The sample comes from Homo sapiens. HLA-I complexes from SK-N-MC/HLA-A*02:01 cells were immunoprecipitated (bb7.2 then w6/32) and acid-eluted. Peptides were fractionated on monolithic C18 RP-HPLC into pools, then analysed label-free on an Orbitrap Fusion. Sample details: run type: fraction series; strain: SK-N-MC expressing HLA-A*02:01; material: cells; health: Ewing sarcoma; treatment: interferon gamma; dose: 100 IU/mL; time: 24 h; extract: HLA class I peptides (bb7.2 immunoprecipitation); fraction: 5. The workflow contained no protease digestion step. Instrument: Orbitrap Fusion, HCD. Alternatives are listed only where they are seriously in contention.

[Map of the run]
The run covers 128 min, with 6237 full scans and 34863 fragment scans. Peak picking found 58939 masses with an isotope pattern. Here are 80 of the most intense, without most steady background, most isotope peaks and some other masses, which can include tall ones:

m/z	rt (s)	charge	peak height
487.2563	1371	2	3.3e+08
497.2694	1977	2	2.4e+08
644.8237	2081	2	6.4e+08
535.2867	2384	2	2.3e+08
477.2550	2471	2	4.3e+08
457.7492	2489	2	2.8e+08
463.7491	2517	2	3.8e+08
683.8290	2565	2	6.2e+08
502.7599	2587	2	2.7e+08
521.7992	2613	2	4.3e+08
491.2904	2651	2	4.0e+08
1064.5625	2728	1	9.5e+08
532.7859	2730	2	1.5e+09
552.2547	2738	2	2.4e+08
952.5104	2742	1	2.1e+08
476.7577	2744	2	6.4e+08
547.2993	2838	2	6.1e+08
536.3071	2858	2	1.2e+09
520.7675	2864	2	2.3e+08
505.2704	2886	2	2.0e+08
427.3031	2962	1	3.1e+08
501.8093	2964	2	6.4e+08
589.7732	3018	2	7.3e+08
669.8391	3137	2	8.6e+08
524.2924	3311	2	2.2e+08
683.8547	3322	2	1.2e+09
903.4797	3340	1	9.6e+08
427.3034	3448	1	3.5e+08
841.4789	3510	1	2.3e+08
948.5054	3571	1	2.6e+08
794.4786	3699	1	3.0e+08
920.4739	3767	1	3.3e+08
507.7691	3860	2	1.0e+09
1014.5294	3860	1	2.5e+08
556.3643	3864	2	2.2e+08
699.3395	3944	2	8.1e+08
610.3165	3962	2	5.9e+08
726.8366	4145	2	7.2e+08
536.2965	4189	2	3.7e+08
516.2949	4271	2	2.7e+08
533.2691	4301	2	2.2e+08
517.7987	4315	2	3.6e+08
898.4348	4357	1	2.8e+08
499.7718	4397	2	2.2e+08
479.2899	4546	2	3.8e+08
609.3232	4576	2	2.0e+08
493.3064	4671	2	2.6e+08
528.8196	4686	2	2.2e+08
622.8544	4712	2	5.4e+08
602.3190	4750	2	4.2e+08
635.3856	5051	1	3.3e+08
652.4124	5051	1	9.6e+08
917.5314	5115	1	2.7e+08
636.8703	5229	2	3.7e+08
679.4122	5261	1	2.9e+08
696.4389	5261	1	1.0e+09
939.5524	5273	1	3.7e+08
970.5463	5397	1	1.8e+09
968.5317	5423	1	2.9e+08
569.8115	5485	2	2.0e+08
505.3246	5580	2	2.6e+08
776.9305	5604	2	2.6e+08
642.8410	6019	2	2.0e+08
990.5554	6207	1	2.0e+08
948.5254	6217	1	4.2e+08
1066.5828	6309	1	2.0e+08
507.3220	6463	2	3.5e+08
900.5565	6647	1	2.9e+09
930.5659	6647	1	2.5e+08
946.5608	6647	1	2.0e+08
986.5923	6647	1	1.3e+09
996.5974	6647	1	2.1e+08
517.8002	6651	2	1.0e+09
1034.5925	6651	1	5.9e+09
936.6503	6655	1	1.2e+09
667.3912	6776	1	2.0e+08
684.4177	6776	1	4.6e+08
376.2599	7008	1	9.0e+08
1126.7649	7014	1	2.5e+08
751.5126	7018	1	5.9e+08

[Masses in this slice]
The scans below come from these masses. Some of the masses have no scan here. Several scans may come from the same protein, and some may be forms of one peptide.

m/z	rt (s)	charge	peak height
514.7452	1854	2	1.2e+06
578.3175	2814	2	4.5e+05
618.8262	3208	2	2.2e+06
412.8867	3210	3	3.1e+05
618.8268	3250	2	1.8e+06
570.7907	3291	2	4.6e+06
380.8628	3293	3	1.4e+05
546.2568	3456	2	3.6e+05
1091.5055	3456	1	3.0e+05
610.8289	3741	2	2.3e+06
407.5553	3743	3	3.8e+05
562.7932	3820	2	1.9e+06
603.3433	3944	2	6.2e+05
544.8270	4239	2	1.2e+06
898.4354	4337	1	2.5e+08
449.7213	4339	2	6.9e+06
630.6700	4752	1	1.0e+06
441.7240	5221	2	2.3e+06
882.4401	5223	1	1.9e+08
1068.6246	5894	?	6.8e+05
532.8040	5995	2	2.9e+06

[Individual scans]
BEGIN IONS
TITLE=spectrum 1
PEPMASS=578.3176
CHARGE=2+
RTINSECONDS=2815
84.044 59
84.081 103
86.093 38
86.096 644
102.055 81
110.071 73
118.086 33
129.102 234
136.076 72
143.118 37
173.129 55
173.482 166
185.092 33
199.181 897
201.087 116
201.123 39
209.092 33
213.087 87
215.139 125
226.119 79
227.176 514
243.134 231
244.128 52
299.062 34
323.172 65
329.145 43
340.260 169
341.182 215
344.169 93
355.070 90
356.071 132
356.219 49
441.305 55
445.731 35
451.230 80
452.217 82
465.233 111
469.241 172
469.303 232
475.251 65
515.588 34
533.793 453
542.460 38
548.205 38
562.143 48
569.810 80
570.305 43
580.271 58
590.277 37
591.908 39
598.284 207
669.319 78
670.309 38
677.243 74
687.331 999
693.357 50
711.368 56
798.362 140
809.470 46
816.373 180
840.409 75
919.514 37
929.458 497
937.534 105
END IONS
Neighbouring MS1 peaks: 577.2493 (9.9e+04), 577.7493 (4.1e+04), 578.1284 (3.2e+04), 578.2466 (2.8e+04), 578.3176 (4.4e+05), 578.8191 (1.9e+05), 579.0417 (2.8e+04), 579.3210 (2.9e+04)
Top candidate: LILEPDKQEA
Confidence: almost certain, 99%
Protein: Eukaryotic translation initiation factor 3 subunit M (EIF3M, Q7L2H7)
Annotated peaks: y4 at 475.25; y5 +D at 590.28; y6 +P at 687.33; y6++ at 344.17; y7 +E at 816.37; y8 +L at 929.46; y8++ at 465.23; b2 +LI at 227.18; b3 +L at 340.26; b4 +E at 469.30; b7 +PDK at 809.47; b8 +Q at 937.53; b9++ +E at 533.79; y2-H2O at 201.09; y3-H2O at 329.15; y6-H2O at 669.32; y6-NH3 at 670.31; y7-H2O at 798.36; a2 at 199.18; a4 at 441.31; internal PD-CO at 185.09; internal PD at 213.09; internal LE-CO at 215.14; internal LE at 243.13; internal DK at 244.13; internal PDK at 341.18; internal ILE at 356.22; internal PDKQ at 469.24; internal PDKQE at 598.28; imm E-H2O at 84.04; imm K-NH3 at 84.08; imm L/I at 86.10; imm E at 102.06

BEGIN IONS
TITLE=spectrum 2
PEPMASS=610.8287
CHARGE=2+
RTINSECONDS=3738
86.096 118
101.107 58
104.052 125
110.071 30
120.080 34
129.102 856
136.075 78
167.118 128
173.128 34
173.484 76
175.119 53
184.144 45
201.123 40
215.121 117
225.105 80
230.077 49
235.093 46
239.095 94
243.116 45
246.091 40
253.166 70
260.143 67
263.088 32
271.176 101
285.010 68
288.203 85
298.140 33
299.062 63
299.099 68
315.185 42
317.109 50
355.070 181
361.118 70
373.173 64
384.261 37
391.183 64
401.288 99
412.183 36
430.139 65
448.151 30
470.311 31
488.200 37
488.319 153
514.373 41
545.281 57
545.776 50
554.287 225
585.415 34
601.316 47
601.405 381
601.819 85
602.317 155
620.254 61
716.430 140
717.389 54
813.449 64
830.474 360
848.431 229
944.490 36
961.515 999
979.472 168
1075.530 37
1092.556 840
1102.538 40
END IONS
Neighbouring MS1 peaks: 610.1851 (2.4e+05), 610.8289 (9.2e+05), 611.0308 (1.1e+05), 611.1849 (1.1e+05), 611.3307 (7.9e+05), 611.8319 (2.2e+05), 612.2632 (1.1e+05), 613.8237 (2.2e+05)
Top candidate: KMMNDSILRL
Confidence: almost certain, 99%
Protein: Antiviral innate immune response receptor RIG-I (RIGI, O95786)
Annotated peaks: y2 +RL at 288.20; y3 +L at 401.29; y4 +I at 514.37; y5 +S at 601.41; y6 +D at 716.43; y7 +N at 830.47; y8 +M at 961.52; y9 +M at 1092.56; b2 +KM at 260.14; b3 +M at 391.18; b5 +ND at 620.25; b9++ at 545.28; y2-NH3 at 271.18; y3-NH3 at 384.26; y7-NH3 at 813.45; y8-NH3 at 944.49; y9-NH3 at 1075.53; b2-NH3 at 243.12; b3-H2O at 373.17; b4-NH3 at 488.20; a1 at 101.11; parent-H2O++ at 601.82; parent-NH3++ at 602.32; internal SI-CO at 173.13; internal SI at 201.12; internal ND at 230.08; internal MM-CO at 235.09; internal MN at 246.09; internal MM at 263.09; internal NDS-H2O at 299.10; internal NDS at 317.11; internal MND at 361.12; internal MNDS at 448.15; internal SILR at 470.31; imm L/I at 86.10; imm M at 104.05

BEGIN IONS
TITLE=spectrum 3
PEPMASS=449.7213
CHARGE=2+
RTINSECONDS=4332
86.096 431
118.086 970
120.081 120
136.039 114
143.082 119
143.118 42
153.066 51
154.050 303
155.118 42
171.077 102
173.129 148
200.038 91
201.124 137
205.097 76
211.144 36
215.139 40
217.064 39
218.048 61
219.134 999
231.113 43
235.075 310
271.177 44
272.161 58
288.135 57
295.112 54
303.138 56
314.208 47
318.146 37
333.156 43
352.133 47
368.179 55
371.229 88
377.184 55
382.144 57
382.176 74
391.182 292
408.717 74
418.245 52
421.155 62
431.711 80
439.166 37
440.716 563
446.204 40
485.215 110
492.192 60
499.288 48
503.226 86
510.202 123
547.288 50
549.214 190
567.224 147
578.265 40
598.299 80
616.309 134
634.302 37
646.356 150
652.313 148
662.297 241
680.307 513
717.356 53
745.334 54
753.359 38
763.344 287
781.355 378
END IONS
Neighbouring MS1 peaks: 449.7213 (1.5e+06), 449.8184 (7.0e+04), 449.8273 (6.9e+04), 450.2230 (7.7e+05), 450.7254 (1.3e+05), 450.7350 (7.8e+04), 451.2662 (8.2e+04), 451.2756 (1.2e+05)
Top candidate: SM[+15.9949]FGAGLTV
Confidence: almost certain, 99%
Protein: V-type proton ATPase 21 kDa proteolipid subunit c'' (ATP6V0B, Q99437)
Annotated peaks: y1 +V at 118.09; y2 +T at 219.13; b2 +SM[+15.9949] at 235.08; b3 +F at 382.14; b4 +G at 439.17; b5 +A at 510.20; b6 +G at 567.22; b7 +L at 680.31; b8 +T at 781.36; y2-H2O at 201.12; y3-H2O at 314.21; y4-H2O at 371.23; y6-H2O at 499.29; y7-H2O at 646.36; b2-CH4SO at 171.08; b2-H2O at 217.06; b3-CH4SO at 318.15; b4-H2O at 421.16; b5-CH4SO at 446.20; b5-H2O at 492.19; b6-CH4SO at 503.23; b6-H2O at 549.21; b7-CH4SO at 616.31; b7-H2O at 662.30; b8-CH4SO at 717.36; b8-H2O at 763.34; a7 at 652.31; a8 at 753.36; parent-H2O++ at 440.72; internal FG at 205.10; internal LT at 215.14; internal GLT at 272.16; internal M[+15.9949]F at 295.11; internal FGAG at 333.16; internal M[+15.9949]FG at 352.13; imm L/I at 86.10; imm F at 120.08

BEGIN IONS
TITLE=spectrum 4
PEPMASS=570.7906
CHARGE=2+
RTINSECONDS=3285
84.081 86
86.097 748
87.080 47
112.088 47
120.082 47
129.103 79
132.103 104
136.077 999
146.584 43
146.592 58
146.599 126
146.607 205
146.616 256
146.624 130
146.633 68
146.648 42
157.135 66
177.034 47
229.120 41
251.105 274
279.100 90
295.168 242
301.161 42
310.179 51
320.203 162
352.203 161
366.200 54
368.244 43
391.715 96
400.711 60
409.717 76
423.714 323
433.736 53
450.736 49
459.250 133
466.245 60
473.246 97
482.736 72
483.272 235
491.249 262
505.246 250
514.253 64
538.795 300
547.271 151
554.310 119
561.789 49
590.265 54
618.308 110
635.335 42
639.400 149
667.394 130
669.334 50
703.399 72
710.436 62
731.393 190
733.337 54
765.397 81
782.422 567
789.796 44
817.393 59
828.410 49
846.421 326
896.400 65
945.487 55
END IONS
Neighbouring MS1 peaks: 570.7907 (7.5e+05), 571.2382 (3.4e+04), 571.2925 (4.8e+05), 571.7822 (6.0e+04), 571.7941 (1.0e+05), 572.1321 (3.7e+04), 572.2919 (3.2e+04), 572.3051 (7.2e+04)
Top candidate: RM[+15.9949]KDALDYL
Confidence: almost certain, 99%
Protein: Antiviral innate immune response receptor RIG-I (RIGI, O95786)
Annotated peaks: y1 +L at 132.10; y2 +Y at 295.17; b4 at 547.27; b5 +A at 618.31; b6 +L at 731.39; b6++ at 366.20; b7 +D at 846.42; b7++ at 423.71; b8++ +Y at 505.25; b3-CH4SO at 368.24; b4-CH4SO at 483.27; b5-CH4SO at 554.31; b6-CH4SO at 667.39; b7-CH4SO at 782.42; b7-H2O at 828.41; b8-CH4SO at 945.49; a6 at 703.40; parent-CH4SO++ at 538.80; parent-H2O++ at 561.79; internal LD at 229.12; internal DY-CO at 251.11; internal DY at 279.10; imm K-NH3 at 84.08; imm L/I at 86.10; imm R-NH3 at 112.09; imm Y at 136.08

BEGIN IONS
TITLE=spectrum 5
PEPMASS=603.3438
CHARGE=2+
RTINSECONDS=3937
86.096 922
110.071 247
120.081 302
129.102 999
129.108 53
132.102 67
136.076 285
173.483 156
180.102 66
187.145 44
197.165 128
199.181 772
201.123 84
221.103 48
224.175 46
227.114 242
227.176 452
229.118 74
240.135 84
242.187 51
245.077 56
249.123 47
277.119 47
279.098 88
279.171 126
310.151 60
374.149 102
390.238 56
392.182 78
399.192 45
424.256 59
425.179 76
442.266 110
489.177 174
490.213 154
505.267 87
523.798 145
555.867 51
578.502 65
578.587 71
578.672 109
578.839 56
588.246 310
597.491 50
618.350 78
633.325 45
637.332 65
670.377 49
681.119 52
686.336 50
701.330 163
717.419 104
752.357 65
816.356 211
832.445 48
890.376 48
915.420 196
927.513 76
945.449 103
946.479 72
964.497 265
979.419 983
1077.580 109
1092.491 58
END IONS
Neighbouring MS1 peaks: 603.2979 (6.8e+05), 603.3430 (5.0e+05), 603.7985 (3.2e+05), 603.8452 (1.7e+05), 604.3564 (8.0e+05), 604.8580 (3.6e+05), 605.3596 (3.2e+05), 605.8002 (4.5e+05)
Top candidate: KIAEKIDEFL
Confidence: almost certain, 99%
Protein: DNA polymerase beta (POLB, P06746)
Annotated peaks: y1 +L at 132.10; y2 +F at 279.17; y8 at 964.50; y9 +I at 1077.58; b2 +KI at 242.19; b4 +AE at 442.27; b8 at 927.51; y8-H2O at 946.48; b2-H2O at 224.18; b4-H2O at 424.26; imm L/I at 86.10; imm F at 120.08
Another precursor seems to contribute: IIYDIVDM[+15.9949]HA (2+, m/z 603.30): y2 at 227.11; b2 at 227.18; y3 at 374.15; b3 at 390.24; y4 at 489.18; b4 at 505.27; y5 at 588.25; b5 at 618.35; y6 at 701.33; b6 at 717.42; y7 at 816.36; b7 at 832.45; y8 at 979.42

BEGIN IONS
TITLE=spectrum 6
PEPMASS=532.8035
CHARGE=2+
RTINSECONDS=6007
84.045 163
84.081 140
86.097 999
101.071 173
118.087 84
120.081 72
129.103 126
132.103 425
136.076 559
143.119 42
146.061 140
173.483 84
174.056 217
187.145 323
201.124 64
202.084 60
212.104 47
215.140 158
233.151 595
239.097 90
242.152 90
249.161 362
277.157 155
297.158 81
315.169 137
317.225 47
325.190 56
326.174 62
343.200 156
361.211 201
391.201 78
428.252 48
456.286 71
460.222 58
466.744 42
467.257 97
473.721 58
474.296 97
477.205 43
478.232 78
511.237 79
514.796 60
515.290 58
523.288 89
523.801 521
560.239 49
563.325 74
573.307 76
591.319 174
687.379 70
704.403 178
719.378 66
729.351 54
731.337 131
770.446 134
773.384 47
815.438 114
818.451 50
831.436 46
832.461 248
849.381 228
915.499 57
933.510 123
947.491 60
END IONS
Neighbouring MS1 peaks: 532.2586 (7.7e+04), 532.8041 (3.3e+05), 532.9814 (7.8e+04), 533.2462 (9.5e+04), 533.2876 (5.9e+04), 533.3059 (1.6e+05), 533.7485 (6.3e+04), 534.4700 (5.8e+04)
Top candidate: YLNSLLQTL
Confidence: almost certain, 99%
Protein: Ubiquitin carboxyl-terminal hydrolase 40 (USP40, Q9NVE5) (or a close relative)
Annotated peaks: y1 +L at 132.10; y2 +T at 233.15; y3 +Q at 361.21; y4 +L at 474.30; b2 +YL at 277.16; b3 +N at 391.20; b4 +S at 478.23; b5 +L at 591.32; b6 +L at 704.40; b7 +Q at 832.46; b8 +T at 933.51; y2-H2O at 215.14; y3-H2O at 343.20; y4-H2O at 456.29; y7-H2O at 770.45; b4-H2O at 460.22; b5-H2O at 573.31; b6-NH3 at 687.38; b7-NH3 at 815.44; b8-H2O at 915.50; a2 at 249.16; a5 at 563.33; parent-H2O++ at 523.80; internal SL at 201.12; internal NS at 202.08; internal LQ at 242.15; internal LNS-H2O at 297.16; internal LNS at 315.17; internal LNSL at 428.25; imm Q-NH3 at 84.05; imm L/I at 86.10; imm Q at 101.07; imm Y at 136.08

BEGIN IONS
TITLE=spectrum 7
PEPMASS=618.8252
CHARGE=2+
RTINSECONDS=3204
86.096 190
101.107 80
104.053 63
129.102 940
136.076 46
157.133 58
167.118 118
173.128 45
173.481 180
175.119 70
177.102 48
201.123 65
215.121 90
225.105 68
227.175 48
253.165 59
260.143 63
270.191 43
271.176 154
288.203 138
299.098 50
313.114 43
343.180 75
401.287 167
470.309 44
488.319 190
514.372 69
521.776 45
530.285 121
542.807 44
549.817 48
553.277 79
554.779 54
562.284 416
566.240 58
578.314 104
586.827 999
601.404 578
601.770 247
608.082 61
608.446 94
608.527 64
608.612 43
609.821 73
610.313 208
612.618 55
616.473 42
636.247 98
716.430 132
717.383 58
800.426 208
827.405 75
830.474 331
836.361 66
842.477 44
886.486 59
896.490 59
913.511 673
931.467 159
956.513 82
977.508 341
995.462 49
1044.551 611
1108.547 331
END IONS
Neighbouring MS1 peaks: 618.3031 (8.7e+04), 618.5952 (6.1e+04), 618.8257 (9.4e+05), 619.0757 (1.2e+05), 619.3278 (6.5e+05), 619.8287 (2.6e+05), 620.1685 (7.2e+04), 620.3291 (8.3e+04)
Relative to scan 2, this peptide measures about 15.99 Da heavier. The peaks in common include scan 2's b2, y2, y3, y4, y5, y6 and y7. Moved by the same mass, divided by the ion's charge: that scan's b5 to 636.25, b9++ to 553.28, y8 to 977.51, y9 to 1108.55.
Top candidate: KMM[+15.9949]NDSILRL
Confidence: almost certain, 99%
Protein: Antiviral innate immune response receptor RIG-I (RIGI, O95786)
Annotated peaks: y2 +RL at 288.20; y3 +L at 401.29; y4 +I at 514.37; y5 +S at 601.40; y6 +D at 716.43; y7 +N at 830.47; y8 +M[+15.9949] at 977.51; y9 +M at 1108.55; y9++ at 554.78; b2 +KM at 260.14; b5 +M[+15.9949]ND at 636.25; b7 +SI at 836.36; b9++ +LR at 553.28; y2-H2O at 270.19; y2-NH3 at 271.18; y8-CH4SO at 913.51; y9-CH4SO at 1044.55; b3-CH4SO at 343.18; a1 at 101.11; parent-CH4SO++ at 586.83; parent-H2O++ at 609.82; parent-NH3++ at 610.31; internal SILR at 470.31; imm L/I at 86.10; imm M at 104.05

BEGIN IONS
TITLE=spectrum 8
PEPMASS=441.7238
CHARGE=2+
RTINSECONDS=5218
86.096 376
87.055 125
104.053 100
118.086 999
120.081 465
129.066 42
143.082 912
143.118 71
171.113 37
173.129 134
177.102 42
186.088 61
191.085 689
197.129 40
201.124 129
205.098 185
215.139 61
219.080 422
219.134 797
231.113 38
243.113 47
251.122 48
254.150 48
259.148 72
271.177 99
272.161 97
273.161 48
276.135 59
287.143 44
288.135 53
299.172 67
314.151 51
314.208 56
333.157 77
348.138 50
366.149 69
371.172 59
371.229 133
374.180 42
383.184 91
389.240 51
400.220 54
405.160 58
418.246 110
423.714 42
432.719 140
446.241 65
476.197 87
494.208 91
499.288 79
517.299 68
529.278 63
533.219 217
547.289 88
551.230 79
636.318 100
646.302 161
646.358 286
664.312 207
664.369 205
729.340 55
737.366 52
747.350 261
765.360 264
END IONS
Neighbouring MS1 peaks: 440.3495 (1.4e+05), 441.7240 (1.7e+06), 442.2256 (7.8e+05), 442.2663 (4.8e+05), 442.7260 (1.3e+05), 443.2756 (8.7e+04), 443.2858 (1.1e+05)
Compared with scan 3, the neutral mass is about 16.00 Da lighter. Recurring here: that scan's y1 and y2. Shifted by that mass: scan 3's b2 to 219.08, b3 to 366.15, b5 to 494.21, b6 to 551.23, b7 to 664.31.
Top candidate: SMFGAGLTV
Confidence: almost certain, 99%
Protein: V-type proton ATPase 21 kDa proteolipid subunit c'' (ATP6V0B, Q99437)
Annotated peaks: y1 +V at 118.09; y2 +T at 219.13; y4 +GL at 389.24; y6 +GA at 517.30; y7 +F at 664.37; b2 +SM at 219.08; b3 +F at 366.15; b5 +GA at 494.21; b6 +G at 551.23; b7 +L at 664.31; b8 +T at 765.36; y2-H2O at 201.12; y3-H2O at 314.21; y4-H2O at 371.23; y6-H2O at 499.29; y7-H2O at 646.36; b3-H2O at 348.14; b4-H2O at 405.16; b5-H2O at 476.20; b6-H2O at 533.22; b7-H2O at 646.30; b8-H2O at 747.35; a2 at 191.09; a7 at 636.32; a8 at 737.37; parent-H2O++ at 432.72; internal GA at 129.07; internal GL-CO at 143.12; internal GL at 171.11; internal FG-CO at 177.10; internal GAG at 186.09; internal LT-H2O at 197.13; internal FG at 205.10; internal LT at 215.14; internal GLT-H2O at 254.15; internal GLT at 272.16; internal FGA at 276.14; internal GAGL at 299.17; internal FGAG at 333.16; imm L/I at 86.10; imm M at 104.05; imm F at 120.08

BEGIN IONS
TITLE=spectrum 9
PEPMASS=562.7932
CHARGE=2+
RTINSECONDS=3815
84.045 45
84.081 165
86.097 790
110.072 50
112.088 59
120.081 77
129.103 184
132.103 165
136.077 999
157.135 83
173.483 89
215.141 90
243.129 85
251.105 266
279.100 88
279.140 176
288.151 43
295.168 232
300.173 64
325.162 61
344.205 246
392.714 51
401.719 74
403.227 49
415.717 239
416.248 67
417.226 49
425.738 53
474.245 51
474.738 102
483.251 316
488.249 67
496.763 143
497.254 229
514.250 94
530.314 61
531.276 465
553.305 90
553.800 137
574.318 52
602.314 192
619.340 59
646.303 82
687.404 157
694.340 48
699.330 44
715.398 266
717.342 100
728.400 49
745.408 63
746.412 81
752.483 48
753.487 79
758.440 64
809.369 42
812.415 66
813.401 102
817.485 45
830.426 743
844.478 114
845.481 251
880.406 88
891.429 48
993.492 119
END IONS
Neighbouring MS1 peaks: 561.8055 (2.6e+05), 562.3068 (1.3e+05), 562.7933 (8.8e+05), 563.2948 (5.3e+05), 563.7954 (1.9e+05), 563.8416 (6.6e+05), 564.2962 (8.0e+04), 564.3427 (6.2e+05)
Compared with scan 4, this peptide measures about 15.99 Da lighter. Recurring here: that scan's y1 and y2. Shifted by that mass, divided by the ion's charge: scan 4's b4 to 531.28, b5 to 602.31, b6 to 715.40, b7 to 830.43, b7++ to 415.72.
Top candidate: RMKDALDYL
Confidence: almost certain, 99%
Protein: Antiviral innate immune response receptor RIG-I (RIGI, O95786)
Annotated peaks: y1 +L at 132.10; y2 +Y at 295.17; b2 +RM at 288.15; b3 +K at 416.25; b4 +D at 531.28; b5 +A at 602.31; b6 +L at 715.40; b7 +D at 830.43; b7++ at 415.72; b8 +Y at 993.49; b8++ at 497.25; b4-NH3 at 514.25; b7-H2O at 812.42; b7-NH3 at 813.40; b8-H2O++ at 488.25; a5 at 574.32; a6 at 687.40; internal DY-CO at 251.11; internal DY at 279.10; imm K-NH3 at 84.08; imm L/I at 86.10; imm R-NH3 at 112.09; imm Y at 136.08

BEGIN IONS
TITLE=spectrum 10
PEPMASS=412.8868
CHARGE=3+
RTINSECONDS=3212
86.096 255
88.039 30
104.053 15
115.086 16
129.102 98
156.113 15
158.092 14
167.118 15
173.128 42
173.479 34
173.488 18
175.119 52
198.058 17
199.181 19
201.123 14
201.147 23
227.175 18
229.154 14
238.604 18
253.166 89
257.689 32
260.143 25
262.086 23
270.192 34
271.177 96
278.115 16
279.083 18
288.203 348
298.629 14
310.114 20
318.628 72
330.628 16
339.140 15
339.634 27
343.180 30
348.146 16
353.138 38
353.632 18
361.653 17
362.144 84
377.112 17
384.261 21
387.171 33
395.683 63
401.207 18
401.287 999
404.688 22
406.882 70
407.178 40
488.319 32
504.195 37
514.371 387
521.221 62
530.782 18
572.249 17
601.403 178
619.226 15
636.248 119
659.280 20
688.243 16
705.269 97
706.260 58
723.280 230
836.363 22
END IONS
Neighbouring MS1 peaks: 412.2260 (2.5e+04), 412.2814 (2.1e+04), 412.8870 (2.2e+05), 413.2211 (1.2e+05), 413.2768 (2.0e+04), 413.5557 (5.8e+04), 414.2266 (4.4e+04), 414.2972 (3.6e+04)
The same neutral mass as scan 7, at another charge and at about the same time. Shared peaks include that scan's b2, b5, b7, y2, y3, y4 and y5.
Top candidate: KMM[+15.9949]NDSILRL
Confidence: highly likely, 90%
Other contenders: KM[+15.9949]MNDSILRL (less likely, 5%)
Protein: Antiviral innate immune response receptor RIG-I (RIGI, O95786)
Annotated peaks (best match): y2 +RL at 288.20; y3 +L at 401.29; y3++ at 201.15; y4 +I at 514.37; y4++ at 257.69; y5 +S at 601.40; b2 +KM at 260.14; b3 +M[+15.9949] at 407.18; b4 +N at 521.22; b5 +D at 636.25; b5++ at 318.63; b6 +S at 723.28; b6++ at 362.14; b7 +I at 836.36; y2-H2O at 270.19; y2-NH3 at 271.18; y3-NH3 at 384.26; b3-CH4SO at 343.18; b4-NH3 at 504.20; b5-CH4SO at 572.25; b5-NH3 at 619.23; b5-NH3++ at 310.11; b6-CH4SO at 659.28; b6-H2O at 705.27; b6-NH3 at 706.26; b6-H2O++ at 353.14; b6-NH3++ at 353.63; parent-H2O+++ at 406.88; internal SI-CO at 173.13; internal IL-CO at 199.18; internal SI at 201.12; internal IL at 227.18; internal M[+15.9949]N at 262.09; internal MM[+15.9949] at 279.08; internal M[+15.9949]ND at 377.11; imm L/I at 86.10; imm D at 88.04; imm M at 104.05

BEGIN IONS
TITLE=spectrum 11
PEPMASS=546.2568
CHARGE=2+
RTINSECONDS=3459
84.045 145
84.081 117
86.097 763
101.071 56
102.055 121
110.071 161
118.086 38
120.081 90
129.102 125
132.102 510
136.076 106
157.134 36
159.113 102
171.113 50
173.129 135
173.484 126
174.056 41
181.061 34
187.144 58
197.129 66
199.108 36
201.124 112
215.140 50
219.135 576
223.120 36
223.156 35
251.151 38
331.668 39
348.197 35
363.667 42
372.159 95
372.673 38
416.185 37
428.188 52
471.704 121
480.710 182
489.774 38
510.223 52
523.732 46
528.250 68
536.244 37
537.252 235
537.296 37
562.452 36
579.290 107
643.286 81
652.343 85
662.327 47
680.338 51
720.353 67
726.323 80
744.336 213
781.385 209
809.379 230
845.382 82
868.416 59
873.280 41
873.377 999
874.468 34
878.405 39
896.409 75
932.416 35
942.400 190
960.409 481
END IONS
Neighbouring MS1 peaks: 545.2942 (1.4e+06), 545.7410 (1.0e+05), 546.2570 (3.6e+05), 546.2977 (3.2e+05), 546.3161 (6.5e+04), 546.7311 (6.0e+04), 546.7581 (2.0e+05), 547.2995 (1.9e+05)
Top candidate: [-17.0265]-QLM[+15.9949]RDTESL
Confidence: almost certain, 99%
Protein: Antiviral innate immune response receptor RIG-I (RIGI, O95786)
Annotated peaks: y1 +L at 132.10; y2 +S at 219.14; y6 at 720.35; b3 +[-17.0265]-QLM[+15.9949] at 372.16; b5 +RD at 643.29; b6 +T at 744.34; b6++ at 372.67; b7 +E at 873.38; b8 +S at 960.41; b8++ at 480.71; y2-H2O at 201.12; b5-CH4SO at 579.29; b6-CH4SO at 680.34; b6-H2O at 726.32; b6-H2O++ at 363.67; b7-CH4SO at 809.38; b7-H2O++ at 428.19; b8-CH4SO at 896.41; b8-H2O at 942.40; b8-H2O++ at 471.70; a1 at 84.05; a2 at 197.13; a7 at 845.38; a8 at 932.42; parent-H2O++ at 537.25; imm L/I at 86.10; imm Q at 101.07; imm E at 102.06

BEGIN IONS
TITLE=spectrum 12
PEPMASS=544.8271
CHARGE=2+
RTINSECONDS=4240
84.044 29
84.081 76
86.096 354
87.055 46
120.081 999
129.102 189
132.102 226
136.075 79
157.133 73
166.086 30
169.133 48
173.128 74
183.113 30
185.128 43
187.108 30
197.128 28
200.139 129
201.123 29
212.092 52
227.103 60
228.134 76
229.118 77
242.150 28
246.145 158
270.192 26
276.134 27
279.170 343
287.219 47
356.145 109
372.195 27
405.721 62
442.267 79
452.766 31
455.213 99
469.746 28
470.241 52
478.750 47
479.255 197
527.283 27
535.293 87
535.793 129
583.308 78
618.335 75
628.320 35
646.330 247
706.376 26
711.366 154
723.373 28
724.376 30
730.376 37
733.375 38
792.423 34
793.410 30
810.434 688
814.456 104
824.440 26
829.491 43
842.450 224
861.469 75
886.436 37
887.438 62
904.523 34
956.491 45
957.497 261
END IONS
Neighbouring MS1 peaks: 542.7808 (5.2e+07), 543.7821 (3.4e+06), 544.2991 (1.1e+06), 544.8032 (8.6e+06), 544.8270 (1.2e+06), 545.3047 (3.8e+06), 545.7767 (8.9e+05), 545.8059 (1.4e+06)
Top candidate: ALFQQKLQL
Confidence: more likely than not, 70%
Protein: Nck-associated protein 5-like (NCKAP5L, Q9HCH0), if the peptide is right
Annotated peaks: y1 +L at 132.10; y7 at 904.52; y7++ at 452.77; b2 +AL at 185.13; b7 at 829.49; y2-H2O at 242.15; a2 at 157.13; imm Q-NH3 at 84.04; imm K-NH3 at 84.08; imm L/I at 86.10; imm F at 120.08

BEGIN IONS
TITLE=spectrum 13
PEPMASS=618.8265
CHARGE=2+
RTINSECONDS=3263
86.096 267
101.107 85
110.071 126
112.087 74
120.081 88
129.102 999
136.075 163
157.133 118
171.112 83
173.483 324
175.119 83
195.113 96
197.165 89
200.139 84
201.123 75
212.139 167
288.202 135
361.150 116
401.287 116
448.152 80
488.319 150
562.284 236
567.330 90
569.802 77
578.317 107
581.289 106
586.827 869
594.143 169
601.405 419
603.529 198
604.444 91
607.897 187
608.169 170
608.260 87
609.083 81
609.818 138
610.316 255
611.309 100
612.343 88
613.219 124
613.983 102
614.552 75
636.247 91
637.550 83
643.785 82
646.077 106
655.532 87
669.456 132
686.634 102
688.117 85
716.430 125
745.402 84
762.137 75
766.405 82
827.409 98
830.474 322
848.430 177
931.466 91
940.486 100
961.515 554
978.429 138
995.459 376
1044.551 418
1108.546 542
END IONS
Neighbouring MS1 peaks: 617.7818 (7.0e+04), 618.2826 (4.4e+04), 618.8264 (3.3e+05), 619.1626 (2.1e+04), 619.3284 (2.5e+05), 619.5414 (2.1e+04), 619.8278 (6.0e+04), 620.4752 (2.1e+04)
Same neutral mass as scan 10, at another charge. A modification may sit on another residue here, which would move the fragments between the two sites. Recurring here: that scan's b5, y2, y3 and y5.
Top candidate: KM[+15.9949]MNDSILRL
Confidence: highly likely, 95%
Protein: Antiviral innate immune response receptor RIG-I (RIGI, O95786)
Annotated peaks: y2 +RL at 288.20; y3 +L at 401.29; y5 +SI at 601.41; y6 +D at 716.43; y7 +N at 830.47; y8 +M at 961.52; y9 +M[+15.9949] at 1108.55; b5 at 636.25; y9-CH4SO at 1044.55; b2-CH4SO at 212.14; a1 at 101.11; parent-CH4SO++ at 586.83; parent-H2O++ at 609.82; parent-NH3++ at 610.32; internal MNDS at 448.15; imm L/I at 86.10; imm R-NH3 at 112.09

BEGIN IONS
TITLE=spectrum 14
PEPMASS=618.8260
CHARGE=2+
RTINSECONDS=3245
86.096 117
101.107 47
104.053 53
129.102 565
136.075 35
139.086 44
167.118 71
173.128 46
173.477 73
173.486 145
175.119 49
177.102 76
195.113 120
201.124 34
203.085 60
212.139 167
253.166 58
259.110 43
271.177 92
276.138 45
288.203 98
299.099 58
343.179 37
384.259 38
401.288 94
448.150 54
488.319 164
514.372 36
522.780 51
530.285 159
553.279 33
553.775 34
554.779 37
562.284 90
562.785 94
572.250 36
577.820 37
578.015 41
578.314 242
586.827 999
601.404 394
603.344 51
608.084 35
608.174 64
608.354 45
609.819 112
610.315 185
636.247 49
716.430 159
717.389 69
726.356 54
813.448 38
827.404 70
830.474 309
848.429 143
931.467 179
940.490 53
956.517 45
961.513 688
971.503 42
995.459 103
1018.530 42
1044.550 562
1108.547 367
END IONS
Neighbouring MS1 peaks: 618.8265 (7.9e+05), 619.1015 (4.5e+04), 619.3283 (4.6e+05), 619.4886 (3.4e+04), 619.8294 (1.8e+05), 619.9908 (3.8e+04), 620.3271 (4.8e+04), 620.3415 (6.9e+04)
Same precursor as scan 13 and at about the same time. Shared peaks include scan 13's b5, y2, y3, y5, y6, y7, y8 and y9.
Top candidate: KM[+15.9949]MNDSILRL
Confidence: almost certain, 99%
Protein: Antiviral innate immune response receptor RIG-I (RIGI, O95786)
Annotated peaks: y2 +RL at 288.20; y3 +L at 401.29; y4 +I at 514.37; y5 +S at 601.40; y6 +D at 716.43; y7 +N at 830.47; y8 +M at 961.51; y9 +M[+15.9949] at 1108.55; y9++ at 554.78; b2 +KM[+15.9949] at 276.14; b5 +MND at 636.25; b9++ at 553.28; y2-NH3 at 271.18; y3-NH3 at 384.26; y7-NH3 at 813.45; y9-CH4SO at 1044.55; y9-CH4SO++ at 522.78; b2-CH4SO at 212.14; b2-NH3 at 259.11; b3-CH4SO at 343.18; b5-CH4SO at 572.25; a1 at 101.11; parent-CH4SO++ at 586.83; parent-H2O++ at 609.82; parent-NH3++ at 610.32; internal MNDS at 448.15; imm L/I at 86.10; imm M at 104.05

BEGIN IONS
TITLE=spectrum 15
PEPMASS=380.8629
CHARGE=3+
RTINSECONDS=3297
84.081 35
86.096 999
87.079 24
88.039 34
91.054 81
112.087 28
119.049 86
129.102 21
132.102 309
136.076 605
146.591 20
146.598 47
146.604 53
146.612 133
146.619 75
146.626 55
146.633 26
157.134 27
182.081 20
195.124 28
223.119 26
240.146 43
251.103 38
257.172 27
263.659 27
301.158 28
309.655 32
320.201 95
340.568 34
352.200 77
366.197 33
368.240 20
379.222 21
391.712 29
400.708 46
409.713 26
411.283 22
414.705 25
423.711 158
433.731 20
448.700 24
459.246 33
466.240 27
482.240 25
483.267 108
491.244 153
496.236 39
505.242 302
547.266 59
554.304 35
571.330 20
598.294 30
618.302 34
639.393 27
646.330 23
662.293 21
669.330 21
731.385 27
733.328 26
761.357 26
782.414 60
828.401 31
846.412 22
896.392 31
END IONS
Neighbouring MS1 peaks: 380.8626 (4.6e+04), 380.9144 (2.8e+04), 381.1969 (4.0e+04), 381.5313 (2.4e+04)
The same neutral mass as scan 4, at another charge and at about the same time. The peaks in common include that scan's b4, b5, b6, b6++, b7, b7++, b8++ and y1.
Top candidate: RM[+15.9949]KDALDYL
Confidence: almost certain, 99%
Protein: Antiviral innate immune response receptor RIG-I (RIGI, O95786)
Annotated peaks: y1 +L at 132.10; b4 at 547.27; b5 +A at 618.30; b5++ at 309.66; b6 +L at 731.39; b6++ at 366.20; b7 +D at 846.41; b7++ at 423.71; b8++ +Y at 505.24; b2-CH4SO at 240.15; b3-CH4SO at 368.24; b4-CH4SO at 483.27; b5-CH4SO at 554.30; b7-CH4SO at 782.41; b7-H2O at 828.40; b7-H2O++ at 414.71; b8-H2O++ at 496.24; imm K-NH3 at 84.08; imm L/I at 86.10; imm D at 88.04; imm R-NH3 at 112.09; imm Y at 136.08

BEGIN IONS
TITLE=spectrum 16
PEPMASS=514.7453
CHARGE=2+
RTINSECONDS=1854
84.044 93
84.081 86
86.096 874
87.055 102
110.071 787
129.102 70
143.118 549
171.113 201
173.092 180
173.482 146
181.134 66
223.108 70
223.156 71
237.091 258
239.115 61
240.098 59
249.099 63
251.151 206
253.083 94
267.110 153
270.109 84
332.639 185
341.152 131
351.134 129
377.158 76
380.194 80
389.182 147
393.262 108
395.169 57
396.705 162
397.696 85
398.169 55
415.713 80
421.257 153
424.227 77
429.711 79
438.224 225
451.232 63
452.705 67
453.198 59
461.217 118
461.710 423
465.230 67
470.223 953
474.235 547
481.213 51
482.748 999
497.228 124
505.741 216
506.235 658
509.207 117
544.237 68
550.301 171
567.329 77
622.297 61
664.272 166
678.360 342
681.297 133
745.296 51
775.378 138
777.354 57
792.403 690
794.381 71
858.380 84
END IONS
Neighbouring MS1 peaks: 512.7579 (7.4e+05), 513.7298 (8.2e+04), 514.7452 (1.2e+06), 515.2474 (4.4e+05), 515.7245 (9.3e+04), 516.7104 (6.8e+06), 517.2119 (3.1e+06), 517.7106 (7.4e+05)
Top candidate: GLLHEQNM[+15.9949]A
Confidence: almost certain, 99%
Protein: Eukaryotic translation initiation factor 3 subunit M (EIF3M, Q7L2H7)
Annotated peaks: y2 +M[+15.9949]A at 237.09; y3 +N at 351.13; y6 +HEQ at 745.30; y7 +L at 858.38; b2 +GL at 171.11; b4 +LH at 421.26; b5 +E at 550.30; b6 +Q at 678.36; b7 +N at 792.40; b7++ at 396.71; b8++ +M[+15.9949] at 470.22; y2-CH4SO at 173.09; y5-CH4SO at 544.24; y6-CH4SO at 681.30; y7-CH4SO at 794.38; b7-NH3 at 775.38; b8-H2O++ at 461.22; b8-NH3++ at 461.71; a2 at 143.12; a4 at 393.26; parent-CH4SO++ at 482.75; parent-H2O++ at 505.74; parent-NH3++ at 506.24; internal LH-CO at 223.16; internal HE-CO at 239.12; internal HE-H2O at 249.10; internal LH at 251.15; internal HE at 267.11; internal HEQ-H2O at 377.16; internal LHE at 380.19; internal HEQ at 395.17; imm E-H2O at 84.04; imm L/I at 86.10; imm N at 87.06; imm H at 110.07

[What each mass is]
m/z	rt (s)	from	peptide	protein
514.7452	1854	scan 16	GLLHEQNM[+15.9949]A	EIF3M
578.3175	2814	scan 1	LILEPDKQEA	EIF3M
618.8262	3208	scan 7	KMM[+15.9949]NDSILRL	RIGI
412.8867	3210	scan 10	KMM[+15.9949]NDSILRL (site uncertain)	RIGI
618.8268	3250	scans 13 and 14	KM[+15.9949]MNDSILRL	RIGI
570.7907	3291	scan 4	RM[+15.9949]KDALDYL	RIGI
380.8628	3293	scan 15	RM[+15.9949]KDALDYL	RIGI
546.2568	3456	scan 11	[-17.0265]-QLM[+15.9949]RDTESL	RIGI
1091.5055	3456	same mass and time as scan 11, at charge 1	[-17.0265]-QLM[+15.9949]RDTESL	RIGI
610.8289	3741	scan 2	KMMNDSILRL	RIGI
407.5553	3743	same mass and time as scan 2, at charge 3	KMMNDSILRL	RIGI
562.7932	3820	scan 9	RMKDALDYL	RIGI
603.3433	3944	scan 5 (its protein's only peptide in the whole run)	KIAEKIDEFL	POLB (rests on one peptide)
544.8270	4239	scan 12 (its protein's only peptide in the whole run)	ALFQQKLQL (uncertain)	NCKAP5L, if the peptide is right (rests on one peptide)
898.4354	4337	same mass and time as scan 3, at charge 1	SM[+15.9949]FGAGLTV	ATP6V0B
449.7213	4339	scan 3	SM[+15.9949]FGAGLTV	ATP6V0B
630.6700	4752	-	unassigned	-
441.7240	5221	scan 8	SMFGAGLTV	ATP6V0B
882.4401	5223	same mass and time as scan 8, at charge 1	SMFGAGLTV	ATP6V0B
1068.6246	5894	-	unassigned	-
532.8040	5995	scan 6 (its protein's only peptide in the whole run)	YLNSLLQTL	USP40 (or a close relative) (rests on one peptide)

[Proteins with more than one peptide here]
- Scans 1 and 16: 2 peptides of Eukaryotic translation initiation factor 3 subunit M (EIF3M, Q7L2H7). These scans cover residues 72-81 and 267-275 of its 374 residues.
- Scans 2, 4, 7, 9, 10, 11, 13, 14 and 15: 3 peptides of Antiviral innate immune response receptor RIG-I (RIGI, O95786). These scans cover residues 477-485, 559-567 and 759-768 of its 925 residues.